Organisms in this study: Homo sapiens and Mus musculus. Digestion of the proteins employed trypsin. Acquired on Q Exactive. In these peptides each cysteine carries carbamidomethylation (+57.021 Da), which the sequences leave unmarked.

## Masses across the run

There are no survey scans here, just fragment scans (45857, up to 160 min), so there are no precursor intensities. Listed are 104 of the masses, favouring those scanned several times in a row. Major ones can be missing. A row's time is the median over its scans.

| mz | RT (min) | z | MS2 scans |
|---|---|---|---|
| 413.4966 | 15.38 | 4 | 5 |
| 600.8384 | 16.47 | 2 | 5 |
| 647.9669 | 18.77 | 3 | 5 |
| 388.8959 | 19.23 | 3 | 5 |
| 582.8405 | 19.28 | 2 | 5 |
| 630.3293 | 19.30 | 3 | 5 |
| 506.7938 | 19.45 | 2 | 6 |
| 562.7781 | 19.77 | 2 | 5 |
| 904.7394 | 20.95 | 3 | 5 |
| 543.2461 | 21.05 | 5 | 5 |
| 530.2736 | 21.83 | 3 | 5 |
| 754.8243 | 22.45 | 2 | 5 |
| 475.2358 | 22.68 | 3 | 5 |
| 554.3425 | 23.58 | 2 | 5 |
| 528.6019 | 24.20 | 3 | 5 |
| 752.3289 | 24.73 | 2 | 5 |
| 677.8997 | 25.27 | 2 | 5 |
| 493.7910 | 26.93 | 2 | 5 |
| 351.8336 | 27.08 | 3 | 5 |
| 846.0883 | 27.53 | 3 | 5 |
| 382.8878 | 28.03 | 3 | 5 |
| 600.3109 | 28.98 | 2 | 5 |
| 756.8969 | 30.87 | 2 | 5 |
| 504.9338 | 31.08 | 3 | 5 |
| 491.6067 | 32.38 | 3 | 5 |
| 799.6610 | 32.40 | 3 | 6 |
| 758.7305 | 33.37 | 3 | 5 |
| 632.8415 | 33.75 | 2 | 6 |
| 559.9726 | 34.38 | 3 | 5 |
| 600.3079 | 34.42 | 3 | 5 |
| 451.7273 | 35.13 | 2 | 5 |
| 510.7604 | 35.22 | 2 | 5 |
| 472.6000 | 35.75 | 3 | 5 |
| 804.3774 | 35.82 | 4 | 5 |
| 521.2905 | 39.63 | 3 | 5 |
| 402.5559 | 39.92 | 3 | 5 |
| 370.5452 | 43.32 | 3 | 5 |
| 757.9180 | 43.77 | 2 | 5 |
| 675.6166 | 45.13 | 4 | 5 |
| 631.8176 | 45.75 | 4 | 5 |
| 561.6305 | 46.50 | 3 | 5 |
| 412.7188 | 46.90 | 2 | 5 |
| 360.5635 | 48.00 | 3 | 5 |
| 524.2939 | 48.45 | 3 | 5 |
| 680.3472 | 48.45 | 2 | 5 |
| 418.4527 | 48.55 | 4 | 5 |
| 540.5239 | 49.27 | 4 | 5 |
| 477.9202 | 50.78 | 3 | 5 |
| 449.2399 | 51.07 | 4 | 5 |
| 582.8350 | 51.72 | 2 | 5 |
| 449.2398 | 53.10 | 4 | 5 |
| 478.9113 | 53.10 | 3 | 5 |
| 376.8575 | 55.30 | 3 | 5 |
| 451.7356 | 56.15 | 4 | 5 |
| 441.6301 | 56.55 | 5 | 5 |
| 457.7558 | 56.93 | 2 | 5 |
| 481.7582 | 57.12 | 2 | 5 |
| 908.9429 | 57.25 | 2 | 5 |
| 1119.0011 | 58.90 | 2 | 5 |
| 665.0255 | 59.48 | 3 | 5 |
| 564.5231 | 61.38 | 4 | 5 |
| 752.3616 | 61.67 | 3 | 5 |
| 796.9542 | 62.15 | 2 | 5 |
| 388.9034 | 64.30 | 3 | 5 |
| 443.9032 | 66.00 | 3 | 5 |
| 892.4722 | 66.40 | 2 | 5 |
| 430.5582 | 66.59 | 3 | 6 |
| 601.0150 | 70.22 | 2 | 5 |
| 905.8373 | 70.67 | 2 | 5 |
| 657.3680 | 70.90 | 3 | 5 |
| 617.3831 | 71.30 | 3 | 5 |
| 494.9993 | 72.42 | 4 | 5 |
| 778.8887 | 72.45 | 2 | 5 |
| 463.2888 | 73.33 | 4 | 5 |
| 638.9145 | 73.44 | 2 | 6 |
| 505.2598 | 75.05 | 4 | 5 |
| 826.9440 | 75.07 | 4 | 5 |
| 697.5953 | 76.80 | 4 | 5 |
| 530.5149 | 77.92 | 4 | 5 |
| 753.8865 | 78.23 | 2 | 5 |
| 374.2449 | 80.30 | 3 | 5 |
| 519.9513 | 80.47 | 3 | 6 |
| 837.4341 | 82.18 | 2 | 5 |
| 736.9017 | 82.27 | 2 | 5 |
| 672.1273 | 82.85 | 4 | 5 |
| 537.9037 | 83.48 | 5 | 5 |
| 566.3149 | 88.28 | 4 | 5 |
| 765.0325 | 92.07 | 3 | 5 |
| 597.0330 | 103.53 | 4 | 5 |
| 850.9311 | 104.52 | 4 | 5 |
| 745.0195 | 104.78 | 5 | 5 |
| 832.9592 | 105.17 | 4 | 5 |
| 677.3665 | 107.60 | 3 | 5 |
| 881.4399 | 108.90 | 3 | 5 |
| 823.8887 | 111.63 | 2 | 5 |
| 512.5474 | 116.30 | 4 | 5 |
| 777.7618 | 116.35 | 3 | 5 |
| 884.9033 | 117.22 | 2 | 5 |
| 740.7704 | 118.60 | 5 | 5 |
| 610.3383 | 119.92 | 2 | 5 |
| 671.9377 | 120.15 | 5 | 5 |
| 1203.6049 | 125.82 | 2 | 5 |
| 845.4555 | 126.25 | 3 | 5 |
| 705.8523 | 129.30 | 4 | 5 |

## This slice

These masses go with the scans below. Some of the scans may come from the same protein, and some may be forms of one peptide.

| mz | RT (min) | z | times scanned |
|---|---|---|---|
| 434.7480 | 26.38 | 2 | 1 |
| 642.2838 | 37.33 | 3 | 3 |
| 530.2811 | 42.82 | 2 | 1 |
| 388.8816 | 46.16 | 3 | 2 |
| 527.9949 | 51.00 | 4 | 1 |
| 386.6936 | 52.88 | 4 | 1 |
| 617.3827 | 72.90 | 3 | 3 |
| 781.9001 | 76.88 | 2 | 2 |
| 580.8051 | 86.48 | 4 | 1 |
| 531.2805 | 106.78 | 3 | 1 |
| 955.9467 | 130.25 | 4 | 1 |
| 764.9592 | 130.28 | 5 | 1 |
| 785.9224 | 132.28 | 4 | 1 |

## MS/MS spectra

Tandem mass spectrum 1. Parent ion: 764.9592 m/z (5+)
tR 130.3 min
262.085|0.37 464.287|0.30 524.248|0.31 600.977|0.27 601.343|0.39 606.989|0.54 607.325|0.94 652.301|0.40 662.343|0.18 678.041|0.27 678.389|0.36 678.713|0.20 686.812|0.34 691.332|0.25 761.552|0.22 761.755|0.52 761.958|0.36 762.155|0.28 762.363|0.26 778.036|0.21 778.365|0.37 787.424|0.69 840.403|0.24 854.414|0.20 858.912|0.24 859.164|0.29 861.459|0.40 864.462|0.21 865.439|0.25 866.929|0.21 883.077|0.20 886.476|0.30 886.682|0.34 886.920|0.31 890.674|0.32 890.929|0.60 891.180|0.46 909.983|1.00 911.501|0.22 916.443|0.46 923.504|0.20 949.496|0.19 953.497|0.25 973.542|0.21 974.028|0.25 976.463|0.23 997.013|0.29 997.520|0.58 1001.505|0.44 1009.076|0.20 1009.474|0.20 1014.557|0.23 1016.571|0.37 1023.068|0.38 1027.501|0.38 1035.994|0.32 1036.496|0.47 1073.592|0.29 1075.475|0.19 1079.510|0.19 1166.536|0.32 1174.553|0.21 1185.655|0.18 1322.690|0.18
Candidates:
1. CTQEEARSLVESVSSSPNKESNEEEQVWHFLGK (highly likely)
Source protein: Inorganic pyrophosphatase 2, mitochondrial (PPA2, Q9H2U2)
Assigned peaks: 464.287 (y4), 601.343 (y5 +H), 787.424 (y6 +W), 886.476 (y7 +V), 1014.557 (y8 +Q), 1035.994 (y17++), 1079.510 (y18++ +S), 1166.536 (y20++ +SS), 778.036 (y20+++), 883.077 (y23+++ +ESV), 262.085 (b2 +CT), 1075.475 (b9), 1174.553 (b10 +V), 652.301 (b11++ +E), 997.520 (y8-NH3), 1027.501 (y17-NH3++), 686.812 (b12-H2O++), 1036.496 (b19-H2O++), 761.552 (parent-NH3^5), 761.755 (parent-NH3^5 iso1), 761.958 (parent-NH3^5 iso2), 762.155 (parent-NH3^5 iso3), 778.365 (y20+++ iso1)

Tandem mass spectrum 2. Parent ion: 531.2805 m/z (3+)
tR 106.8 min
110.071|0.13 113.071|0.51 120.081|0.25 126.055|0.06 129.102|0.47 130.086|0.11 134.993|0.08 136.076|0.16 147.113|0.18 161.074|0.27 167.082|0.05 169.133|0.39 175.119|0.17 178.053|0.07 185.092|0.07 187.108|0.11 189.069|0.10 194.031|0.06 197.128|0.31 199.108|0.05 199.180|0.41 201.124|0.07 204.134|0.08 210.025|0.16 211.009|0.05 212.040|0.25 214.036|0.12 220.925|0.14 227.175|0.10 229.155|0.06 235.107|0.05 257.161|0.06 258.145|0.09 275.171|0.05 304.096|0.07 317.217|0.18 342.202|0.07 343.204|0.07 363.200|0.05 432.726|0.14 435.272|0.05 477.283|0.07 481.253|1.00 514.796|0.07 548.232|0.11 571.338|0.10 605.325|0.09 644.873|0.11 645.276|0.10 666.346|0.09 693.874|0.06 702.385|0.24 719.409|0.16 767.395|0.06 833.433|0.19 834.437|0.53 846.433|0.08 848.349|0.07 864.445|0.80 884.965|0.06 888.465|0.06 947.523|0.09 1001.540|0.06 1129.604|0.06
Candidates:
1. GMDFIGRDALLQQK (highly likely)
Source protein: Pyruvate dehydrogenase phosphatase regulatory subunit, mitochondrial (PDPR, Q8NCN5)
Assigned peaks: 147.113 (y1 +K), 275.171 (y2 +Q), 514.796 (y9++), 571.338 (y10++ +I), 644.873 (y11++ +F), 702.385 (y12++ +D), 189.069 (b2 +GM), 304.096 (b3 +D), 129.102 (y1-H2O), 130.086 (y1-NH3), 257.161 (y2-H2O), 258.145 (y2-NH3), 477.283 (y8-H2O++), 693.874 (y12-NH3++), 161.074 (a2), 120.081 (immonium F)

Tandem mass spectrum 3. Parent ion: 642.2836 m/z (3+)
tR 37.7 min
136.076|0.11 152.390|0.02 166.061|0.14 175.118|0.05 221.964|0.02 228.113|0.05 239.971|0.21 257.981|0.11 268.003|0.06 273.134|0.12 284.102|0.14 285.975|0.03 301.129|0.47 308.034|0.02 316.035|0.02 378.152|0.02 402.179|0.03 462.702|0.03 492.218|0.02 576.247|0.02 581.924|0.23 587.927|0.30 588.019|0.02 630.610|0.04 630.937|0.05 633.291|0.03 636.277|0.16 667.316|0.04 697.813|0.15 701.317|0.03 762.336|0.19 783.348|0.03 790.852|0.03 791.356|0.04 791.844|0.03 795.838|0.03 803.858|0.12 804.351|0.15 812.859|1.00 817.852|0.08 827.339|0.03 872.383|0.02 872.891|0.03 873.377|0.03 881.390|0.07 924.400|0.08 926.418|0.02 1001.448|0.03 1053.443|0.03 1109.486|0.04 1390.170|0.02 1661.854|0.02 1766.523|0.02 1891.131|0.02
Candidates:
1. YHTEERGQPCSQNYR (almost certain)
Source protein: Inorganic pyrophosphatase 2, mitochondrial (PPA2, Q9H2U2)
Assigned peaks: 175.118 (y1 +R), 667.316 (y5), 827.339 (y6 +C), 924.400 (y7 +P), 462.702 (y7++), 1109.486 (y9 +GQ), 633.291 (y10++ +R), 697.813 (y11++ +E), 762.336 (y12++ +E), 812.859 (y13++ +T), 881.390 (y14++ +H), 587.927 (y14+++), 301.129 (b2 +YH), 402.179 (b3 +T), 873.377 (b7), 1001.448 (b8 +Q), 803.858 (y13-H2O++), 804.351 (y13-NH3++), 872.383 (y14-H2O++), 492.218 (b8-H2O++), 273.134 (a2), 636.277 (parent-H2O+++), 136.076 (immonium Y), 872.891 (y14-H2O++ iso1)

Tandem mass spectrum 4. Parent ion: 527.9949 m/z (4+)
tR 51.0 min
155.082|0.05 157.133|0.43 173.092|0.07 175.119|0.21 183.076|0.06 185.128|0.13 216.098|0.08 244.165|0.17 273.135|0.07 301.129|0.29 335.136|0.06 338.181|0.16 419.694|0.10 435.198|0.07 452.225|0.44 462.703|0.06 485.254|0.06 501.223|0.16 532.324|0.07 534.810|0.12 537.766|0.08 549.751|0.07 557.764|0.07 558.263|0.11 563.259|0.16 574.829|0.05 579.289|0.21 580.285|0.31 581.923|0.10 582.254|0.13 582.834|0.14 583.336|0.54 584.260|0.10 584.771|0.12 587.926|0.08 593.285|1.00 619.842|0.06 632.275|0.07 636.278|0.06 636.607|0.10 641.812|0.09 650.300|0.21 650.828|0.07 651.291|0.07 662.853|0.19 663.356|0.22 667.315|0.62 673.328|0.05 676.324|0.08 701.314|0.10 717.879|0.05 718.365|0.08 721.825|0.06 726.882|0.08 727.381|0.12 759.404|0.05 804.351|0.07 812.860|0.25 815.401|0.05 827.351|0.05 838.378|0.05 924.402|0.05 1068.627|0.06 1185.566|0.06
Against scan 3, the neutral mass is about 184.12 Da heavier. The peaks in common include that scan's y1, y5, y6, y7, y7++, y13++ and y14+++. Shifted by that mass: scan 3's b2 to 485.254 (b4 here), b8 to 1185.566 (b10 here).
Candidates:
1. ALYHTEERGQPCSQNYR (almost certain)
Source protein: Inorganic pyrophosphatase 2, mitochondrial (PPA2, Q9H2U2)
Assigned peaks: 175.119 (y1 +R), 338.181 (y2 +Y), 452.225 (y3 +N), 580.285 (y4 +Q), 667.315 (y5 +S), 827.351 (y6 +C), 924.402 (y7 +P), 462.703 (y7++), 812.860 (y13++), 587.926 (y14+++ +H), 185.128 (b2 +AL), 485.254 (b4 +YH), 1185.566 (b10), 593.285 (b10++), 641.812 (b11++ +P), 721.825 (b12++ +C), 435.198 (y3-NH3), 563.259 (y4-NH3), 804.351 (y13-NH3++), 584.771 (b10-NH3++), 157.133 (a2), 216.098 (int(SQ)), 273.135 (int(YH-CO)), 301.129 (int(YH))

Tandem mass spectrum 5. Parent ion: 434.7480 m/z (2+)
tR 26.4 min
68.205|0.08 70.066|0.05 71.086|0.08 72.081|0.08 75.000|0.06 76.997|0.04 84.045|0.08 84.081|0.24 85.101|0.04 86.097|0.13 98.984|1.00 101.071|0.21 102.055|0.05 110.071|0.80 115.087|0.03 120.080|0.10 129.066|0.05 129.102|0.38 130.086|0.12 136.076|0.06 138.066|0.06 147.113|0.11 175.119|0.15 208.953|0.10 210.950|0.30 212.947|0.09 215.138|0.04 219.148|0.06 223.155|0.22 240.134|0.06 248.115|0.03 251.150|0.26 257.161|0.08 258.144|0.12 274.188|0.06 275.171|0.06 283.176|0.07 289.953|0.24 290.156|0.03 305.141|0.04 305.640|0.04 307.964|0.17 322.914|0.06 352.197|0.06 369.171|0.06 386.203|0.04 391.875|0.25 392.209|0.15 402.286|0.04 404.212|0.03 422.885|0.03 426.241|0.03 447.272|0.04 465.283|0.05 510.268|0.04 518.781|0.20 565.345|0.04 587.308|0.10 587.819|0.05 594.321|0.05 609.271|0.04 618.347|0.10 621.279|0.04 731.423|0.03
Candidates:
1. HLTIEQK (almost certain)
Source protein: Pyruvate dehydrogenase phosphatase regulatory subunit, mitochondrial (PDPR, Q8NCN5)
Assigned peaks: 147.113 (y1 +K), 275.171 (y2 +Q), 404.212 (y3 +E), 618.347 (y5 +TI), 731.423 (y6 +L), 251.150 (b2 +HL), 352.197 (b3 +T), 465.283 (b4 +I), 594.321 (b5 +E), 129.102 (y1-H2O), 130.086 (y1-NH3), 257.161 (y2-H2O), 258.144 (y2-NH3), 386.203 (y3-H2O), 447.272 (b4-H2O), 223.155 (a2), 426.241 (parent-NH3++), 84.045 (immonium E-H2O), 84.081 (immonium K-NH3), 86.097 (immonium L/I), 101.071 (immonium Q), 102.055 (immonium E), 110.071 (immonium H)

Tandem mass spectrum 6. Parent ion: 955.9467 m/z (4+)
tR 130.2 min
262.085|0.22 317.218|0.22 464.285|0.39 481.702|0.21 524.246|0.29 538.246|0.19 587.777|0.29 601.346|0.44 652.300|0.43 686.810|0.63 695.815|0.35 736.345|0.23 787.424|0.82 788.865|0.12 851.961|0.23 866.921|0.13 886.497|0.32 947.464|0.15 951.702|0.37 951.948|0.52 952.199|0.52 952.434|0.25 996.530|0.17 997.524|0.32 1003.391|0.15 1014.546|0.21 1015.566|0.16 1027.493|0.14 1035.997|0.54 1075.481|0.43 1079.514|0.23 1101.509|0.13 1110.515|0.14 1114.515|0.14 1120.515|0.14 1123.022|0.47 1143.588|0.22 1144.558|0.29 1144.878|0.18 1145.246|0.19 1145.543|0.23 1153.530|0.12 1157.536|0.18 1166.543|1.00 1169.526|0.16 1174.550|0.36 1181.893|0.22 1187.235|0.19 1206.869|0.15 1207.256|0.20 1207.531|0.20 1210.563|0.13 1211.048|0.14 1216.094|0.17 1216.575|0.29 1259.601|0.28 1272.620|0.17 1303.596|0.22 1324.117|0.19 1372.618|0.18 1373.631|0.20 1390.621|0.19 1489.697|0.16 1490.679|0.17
Same neutral mass as scan 1, at another charge and at about the same time. Recurring here: scan 1's b11++, y4, y5, y6, y8, y17++, y18++ and y20++.
Candidates:
1. CTQEEARSLVESVSSSPNKESNEEEQVWHFLGK (almost certain)
Source protein: Inorganic pyrophosphatase 2, mitochondrial (PPA2, Q9H2U2)
Assigned peaks: 317.218 (y3 +LGK), 464.285 (y4 +F), 601.346 (y5 +H), 787.424 (y6 +W), 886.497 (y7 +V), 1014.546 (y8 +Q), 1143.588 (y9 +E), 1272.620 (y10 +E), 1035.997 (y17++), 1079.514 (y18++ +S), 1123.022 (y19++ +S), 1166.543 (y20++ +S), 1216.094 (y21++ +V), 1259.601 (y22++ +S), 1324.117 (y23++ +E), 1373.631 (y24++ +V), 1144.558 (y30+++), 1187.235 (y31+++ +Q), 262.085 (b2 +CT), 481.702 (b8++), 1075.481 (b9 +L), 538.246 (b9++), 1174.550 (b10 +V), 587.777 (b10++), 1303.596 (b11 +E), 652.300 (b11++), 1390.621 (b12 +S), 695.815 (b12++), 1489.697 (b13 +V), 788.865 (b14++ +S), 1153.530 (b21++), 1210.563 (b22++ +N), 997.524 (y8-NH3), 1027.493 (y17-NH3++), 1114.515 (y19-NH3++), 1157.536 (b10-NH3), 1372.618 (b12-H2O), 686.810 (b12-H2O++), 736.345 (b13-H2O++), 1101.509 (b20-NH3++), 951.702 (parent-NH3++++), 951.948 (parent-NH3++++ iso1), 952.199 (parent-NH3++++ iso2)

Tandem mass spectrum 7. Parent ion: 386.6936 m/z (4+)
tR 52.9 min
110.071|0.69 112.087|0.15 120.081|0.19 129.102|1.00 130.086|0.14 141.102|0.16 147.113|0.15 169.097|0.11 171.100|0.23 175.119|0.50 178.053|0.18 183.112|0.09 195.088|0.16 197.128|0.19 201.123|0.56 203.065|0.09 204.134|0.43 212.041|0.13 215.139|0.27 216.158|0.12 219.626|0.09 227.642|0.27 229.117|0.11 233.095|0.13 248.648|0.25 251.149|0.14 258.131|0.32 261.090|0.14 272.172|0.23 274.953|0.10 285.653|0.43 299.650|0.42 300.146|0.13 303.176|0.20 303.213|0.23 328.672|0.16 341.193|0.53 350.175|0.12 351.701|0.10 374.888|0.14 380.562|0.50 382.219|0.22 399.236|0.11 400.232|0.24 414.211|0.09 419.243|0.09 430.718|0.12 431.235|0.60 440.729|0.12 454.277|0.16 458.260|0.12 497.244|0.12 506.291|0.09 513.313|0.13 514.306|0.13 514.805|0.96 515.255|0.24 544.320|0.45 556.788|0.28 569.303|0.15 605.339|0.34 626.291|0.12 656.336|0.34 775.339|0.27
Candidates:
1. RKDDMELSDLHGK (almost certain)
Source protein: Pyruvate dehydrogenase phosphatase regulatory subunit, mitochondrial (PDPR, Q8NCN5)
Assigned peaks: 147.113 (y1 +K), 204.134 (y2 +G), 341.193 (y3 +H), 171.100 (y3++), 454.277 (y4 +L), 227.642 (y4++), 569.303 (y5 +D), 656.336 (y6 +S), 328.672 (y6++), 400.232 (b3 +RKD), 515.255 (b4 +D), 258.131 (b4++), 775.339 (b6 +ME), 129.102 (y1-H2O), 130.086 (y1-NH3), 440.729 (y8-H2O++), 382.219 (b3-H2O), 497.244 (b4-H2O), 110.071 (immonium H), 112.087 (immonium R-NH3)

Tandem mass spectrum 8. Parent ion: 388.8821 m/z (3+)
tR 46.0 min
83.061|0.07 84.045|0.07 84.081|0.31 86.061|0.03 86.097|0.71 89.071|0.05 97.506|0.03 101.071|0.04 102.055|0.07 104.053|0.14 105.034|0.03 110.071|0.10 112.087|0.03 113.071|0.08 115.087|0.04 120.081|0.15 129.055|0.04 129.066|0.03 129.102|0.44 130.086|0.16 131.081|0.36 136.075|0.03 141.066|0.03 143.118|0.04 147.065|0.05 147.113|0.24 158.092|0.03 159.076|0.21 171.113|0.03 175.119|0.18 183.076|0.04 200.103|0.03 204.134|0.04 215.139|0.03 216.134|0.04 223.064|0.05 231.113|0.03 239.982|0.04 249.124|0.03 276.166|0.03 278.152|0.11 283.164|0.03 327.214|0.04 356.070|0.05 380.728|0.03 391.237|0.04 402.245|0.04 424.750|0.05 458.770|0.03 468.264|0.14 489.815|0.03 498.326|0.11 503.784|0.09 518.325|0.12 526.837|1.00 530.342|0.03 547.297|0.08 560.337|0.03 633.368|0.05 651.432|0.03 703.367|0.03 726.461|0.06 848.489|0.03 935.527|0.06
Candidates:
1. ASASSKELLMK (almost certain)
Source protein: Elongation factor Ts, mitochondrial (TSFM, P43897)
Assigned peaks: 147.113 (y1 +K), 278.152 (y2 +M), 391.237 (y3 +L), 633.368 (y5 +EL), 848.489 (y7 +SK), 424.750 (y7++), 935.527 (y8 +S), 468.264 (y8++), 503.784 (y9++ +A), 547.297 (y10++ +S), 159.076 (b2 +AS), 129.102 (y1-H2O), 130.086 (y1-NH3), 141.066 (b2-H2O), 131.081 (a2), 84.045 (immonium E-H2O), 84.081 (immonium K-NH3), 86.097 (immonium L/I), 102.055 (immonium E), 104.053 (immonium M)

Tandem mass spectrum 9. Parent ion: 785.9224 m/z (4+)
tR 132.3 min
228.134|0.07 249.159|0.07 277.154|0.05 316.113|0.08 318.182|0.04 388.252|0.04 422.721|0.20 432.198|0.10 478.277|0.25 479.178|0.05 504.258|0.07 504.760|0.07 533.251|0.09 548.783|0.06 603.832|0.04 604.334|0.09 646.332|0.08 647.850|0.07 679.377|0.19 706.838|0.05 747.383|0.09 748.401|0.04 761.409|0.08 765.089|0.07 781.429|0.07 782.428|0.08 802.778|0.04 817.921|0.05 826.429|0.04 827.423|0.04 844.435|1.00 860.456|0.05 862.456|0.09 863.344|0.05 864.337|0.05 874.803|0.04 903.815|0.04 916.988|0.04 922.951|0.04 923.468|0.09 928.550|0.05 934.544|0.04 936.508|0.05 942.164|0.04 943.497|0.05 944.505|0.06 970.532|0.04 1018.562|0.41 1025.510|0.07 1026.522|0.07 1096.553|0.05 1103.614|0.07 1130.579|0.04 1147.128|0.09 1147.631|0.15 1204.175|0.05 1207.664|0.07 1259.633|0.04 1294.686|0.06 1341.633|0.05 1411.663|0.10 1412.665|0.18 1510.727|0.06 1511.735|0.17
Candidates:
1. GFLNSSELSGLPAGPDREGSLKDQLALAIGK (highly likely)
Source protein: Elongation factor Ts, mitochondrial (TSFM, P43897)
Assigned peaks: 388.252 (y4), 928.550 (y9), 604.334 (y17+++), 1018.562 (y20++ +PAG), 679.377 (y20+++), 1103.614 (y22++ +GL), 1147.128 (y23++ +S), 765.089 (y23+++), 802.778 (y24+++ +L), 874.803 (y26+++ +SE), 903.815 (y27+++ +S), 318.182 (b3 +GFL), 942.164 (b28+++), 781.429 (parent-H2O++++), 1147.631 (y23++ iso1)
Another precursor seems to contribute: HLGGIPWTYAEDAVPTLTPCR (3+, m/z 785.39): 478.277 (b5), 533.251 (y4), 646.332 (y5), 747.383 (y6), 761.409 (b7), 844.435 (y7), 862.456 (b8), 943.497 (y8), 1096.553 (b10), 1411.663 (b13), 1510.727 (b14)

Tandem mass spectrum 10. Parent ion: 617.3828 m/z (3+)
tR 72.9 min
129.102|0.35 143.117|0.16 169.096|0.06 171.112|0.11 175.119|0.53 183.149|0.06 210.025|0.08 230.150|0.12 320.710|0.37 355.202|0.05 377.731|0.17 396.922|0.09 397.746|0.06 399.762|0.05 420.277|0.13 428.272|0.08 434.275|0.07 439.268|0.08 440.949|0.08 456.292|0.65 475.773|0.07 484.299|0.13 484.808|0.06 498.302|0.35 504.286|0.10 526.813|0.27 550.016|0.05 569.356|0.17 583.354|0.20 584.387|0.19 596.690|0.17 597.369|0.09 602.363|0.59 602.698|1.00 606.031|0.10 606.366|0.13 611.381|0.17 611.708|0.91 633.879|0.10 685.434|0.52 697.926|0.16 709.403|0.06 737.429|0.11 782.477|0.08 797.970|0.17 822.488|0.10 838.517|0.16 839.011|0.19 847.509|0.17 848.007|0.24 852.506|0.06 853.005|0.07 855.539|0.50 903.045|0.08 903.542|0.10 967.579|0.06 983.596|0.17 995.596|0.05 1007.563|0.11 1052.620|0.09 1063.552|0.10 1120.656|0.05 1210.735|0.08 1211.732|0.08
Candidates: no reliable match

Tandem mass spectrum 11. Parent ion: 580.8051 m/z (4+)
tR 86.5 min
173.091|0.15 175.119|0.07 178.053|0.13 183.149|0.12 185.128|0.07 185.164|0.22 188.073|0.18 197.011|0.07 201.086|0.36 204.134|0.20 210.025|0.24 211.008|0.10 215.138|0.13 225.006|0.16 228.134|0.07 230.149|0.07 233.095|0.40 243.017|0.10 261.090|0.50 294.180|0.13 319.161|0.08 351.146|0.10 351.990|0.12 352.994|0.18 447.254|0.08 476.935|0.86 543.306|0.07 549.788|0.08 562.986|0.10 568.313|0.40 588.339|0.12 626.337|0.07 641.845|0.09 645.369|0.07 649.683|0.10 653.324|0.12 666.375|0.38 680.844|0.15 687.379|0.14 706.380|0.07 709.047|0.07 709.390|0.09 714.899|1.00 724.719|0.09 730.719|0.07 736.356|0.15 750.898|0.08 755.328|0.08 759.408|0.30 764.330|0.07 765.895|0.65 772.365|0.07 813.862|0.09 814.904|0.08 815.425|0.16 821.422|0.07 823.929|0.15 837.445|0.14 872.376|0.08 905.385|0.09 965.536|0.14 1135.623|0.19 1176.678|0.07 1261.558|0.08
Candidates:
1. MEIATKEPMNPIKQYVKDGK (almost certain)
Source protein: Inorganic pyrophosphatase 2, mitochondrial (PPA2, Q9H2U2)
Assigned peaks: 204.134 (y2 +GK), 319.161 (y3 +D), 447.254 (y4 +K), 709.390 (y6 +YV), 837.445 (y7 +Q), 965.536 (y8 +K), 588.339 (y10++ +PI), 645.369 (y11++ +N), 759.408 (y13++ +PM), 823.929 (y14++ +E), 649.683 (y17+++ +ATK), 687.379 (y18+++ +I), 261.090 (b2 +ME), 750.898 (y13-NH3++), 815.425 (y14-NH3++), 233.095 (a2)

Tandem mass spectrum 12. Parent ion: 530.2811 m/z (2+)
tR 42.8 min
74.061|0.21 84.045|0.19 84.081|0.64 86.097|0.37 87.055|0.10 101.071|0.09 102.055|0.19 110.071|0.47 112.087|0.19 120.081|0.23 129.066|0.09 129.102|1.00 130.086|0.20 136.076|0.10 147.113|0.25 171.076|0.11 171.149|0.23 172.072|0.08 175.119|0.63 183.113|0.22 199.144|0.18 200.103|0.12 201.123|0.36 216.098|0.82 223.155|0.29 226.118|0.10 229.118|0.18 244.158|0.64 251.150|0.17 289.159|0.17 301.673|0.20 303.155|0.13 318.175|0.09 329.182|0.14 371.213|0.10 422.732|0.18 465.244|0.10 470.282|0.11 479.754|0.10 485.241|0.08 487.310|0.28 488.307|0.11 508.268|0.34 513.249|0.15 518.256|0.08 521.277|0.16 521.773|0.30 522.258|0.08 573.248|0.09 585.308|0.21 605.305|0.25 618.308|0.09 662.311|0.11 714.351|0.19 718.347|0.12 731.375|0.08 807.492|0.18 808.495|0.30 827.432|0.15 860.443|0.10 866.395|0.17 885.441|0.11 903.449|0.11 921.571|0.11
Candidates:
1. TNLEDVGRR (almost certain)
Source protein: Elongation factor Ts, mitochondrial (TSFM, P43897)
Assigned peaks: 175.119 (y1 +R), 487.310 (y4 +VGR), 244.158 (y4++), 301.673 (y5++ +D), 731.375 (y6 +E), 422.732 (y7++ +L), 479.754 (y8++ +N), 216.098 (b2 +TN), 329.182 (b3 +L), 573.248 (b5 +ED), 885.441 (b8 +VGR), 371.213 (y3-NH3), 470.282 (y4-NH3), 585.308 (y5-NH3), 714.351 (y6-NH3), 827.432 (y7-NH3), 74.061 (a1), 521.277 (parent-H2O++), 521.773 (parent-NH3++), 84.045 (immonium E-H2O), 86.097 (immonium L/I), 87.055 (immonium N), 102.055 (immonium E), 112.087 (immonium R-NH3)

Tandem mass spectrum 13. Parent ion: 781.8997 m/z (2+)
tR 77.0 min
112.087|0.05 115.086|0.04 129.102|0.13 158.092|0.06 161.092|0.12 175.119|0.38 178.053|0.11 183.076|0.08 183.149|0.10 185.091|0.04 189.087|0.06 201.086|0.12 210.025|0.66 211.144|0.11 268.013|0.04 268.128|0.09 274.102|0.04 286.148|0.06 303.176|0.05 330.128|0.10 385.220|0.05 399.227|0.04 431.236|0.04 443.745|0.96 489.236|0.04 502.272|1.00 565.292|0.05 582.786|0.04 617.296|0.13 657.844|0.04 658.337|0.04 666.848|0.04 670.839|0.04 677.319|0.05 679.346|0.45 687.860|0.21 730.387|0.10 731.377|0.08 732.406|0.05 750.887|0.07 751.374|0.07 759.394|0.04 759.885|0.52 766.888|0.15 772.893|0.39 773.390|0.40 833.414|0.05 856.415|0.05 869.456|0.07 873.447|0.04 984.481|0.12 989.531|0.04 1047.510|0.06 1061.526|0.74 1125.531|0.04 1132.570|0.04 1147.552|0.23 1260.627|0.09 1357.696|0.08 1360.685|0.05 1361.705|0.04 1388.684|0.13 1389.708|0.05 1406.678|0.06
Candidates:
1. TSPLYDRLDAQGAR (almost certain)
Source protein: Pyruvate dehydrogenase phosphatase regulatory subunit, mitochondrial (PDPR, Q8NCN5)
Assigned peaks: 175.119 (y1 +R), 303.176 (y3 +GA), 431.236 (y4 +Q), 502.272 (y5 +A), 617.296 (y6 +D), 730.387 (y7 +L), 443.745 (y8++ +R), 582.786 (y10++ +YD), 687.860 (y12++ +PL), 731.377 (y13++ +S), 189.087 (b2 +TS), 399.227 (b4 +PL), 677.319 (b6 +YD), 833.414 (b7 +R), 1061.526 (b9 +LD), 1132.570 (b10 +A), 1260.627 (b11 +Q), 1388.684 (b13 +GA), 158.092 (y1-NH3), 286.148 (y3-NH3), 869.456 (y8-NH3), 984.481 (y9-NH3), 1147.552 (y10-NH3), 1357.696 (y12-NH3), 679.346 (y12-NH3++), 268.128 (b3-H2O), 161.092 (a2), 1360.685 (a13), 772.893 (parent-H2O++), 773.390 (parent-NH3++), 183.149 (int(PL-CO)), 185.091 (int(SP)), 211.144 (int(PL)), 385.220 (int(DRL)), 489.236 (int(PLYD)), 112.087 (immonium R-NH3)

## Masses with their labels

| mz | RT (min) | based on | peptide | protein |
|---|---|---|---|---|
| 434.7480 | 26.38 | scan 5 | HLTIEQK | PDPR |
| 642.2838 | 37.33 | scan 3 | YHTEERGQPCSQNYR | PPA2 |
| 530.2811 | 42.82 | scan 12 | TNLEDVGRR | TSFM |
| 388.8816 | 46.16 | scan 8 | ASASSKELLMK | TSFM |
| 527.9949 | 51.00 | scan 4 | ALYHTEERGQPCSQNYR | PPA2 |
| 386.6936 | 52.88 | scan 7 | RKDDMELSDLHGK | PDPR |
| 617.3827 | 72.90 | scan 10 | unknown | - |
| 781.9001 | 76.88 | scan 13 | TSPLYDRLDAQGAR | PDPR |
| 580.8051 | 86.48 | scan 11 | MEIATKEPMNPIKQYVKDGK | PPA2 |
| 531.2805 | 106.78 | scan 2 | GMDFIGRDALLQQK | PDPR |
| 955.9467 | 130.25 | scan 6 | CTQEEARSLVESVSSSPNKESNEEEQVWHFLGK | PPA2 |
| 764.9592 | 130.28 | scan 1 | CTQEEARSLVESVSSSPNKESNEEEQVWHFLGK | PPA2 |
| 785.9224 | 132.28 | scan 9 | GFLNSSELSGLPAGPDREGSLKDQLALAIGK | TSFM |

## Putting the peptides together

- Scans 1, 3, 4, 6 and 11: 4 peptides of Inorganic pyrophosphatase 2, mitochondrial (PPA2, Q9H2U2). These scans cover residues 33-49, 106-125 and 302-334 of its 334 residues.
- Scans 2, 5, 7 and 13: 4 peptides of Pyruvate dehydrogenase phosphatase regulatory subunit, mitochondrial (PDPR, Q8NCN5). These scans cover residues 94-100, 459-472, 746-759 and 867-879 of its 879 residues.
- Scans 8, 9 and 12: 3 peptides of Elongation factor Ts, mitochondrial (TSFM, P43897). These scans cover residues 42-52, 162-192 and 247-255 of its 325 residues.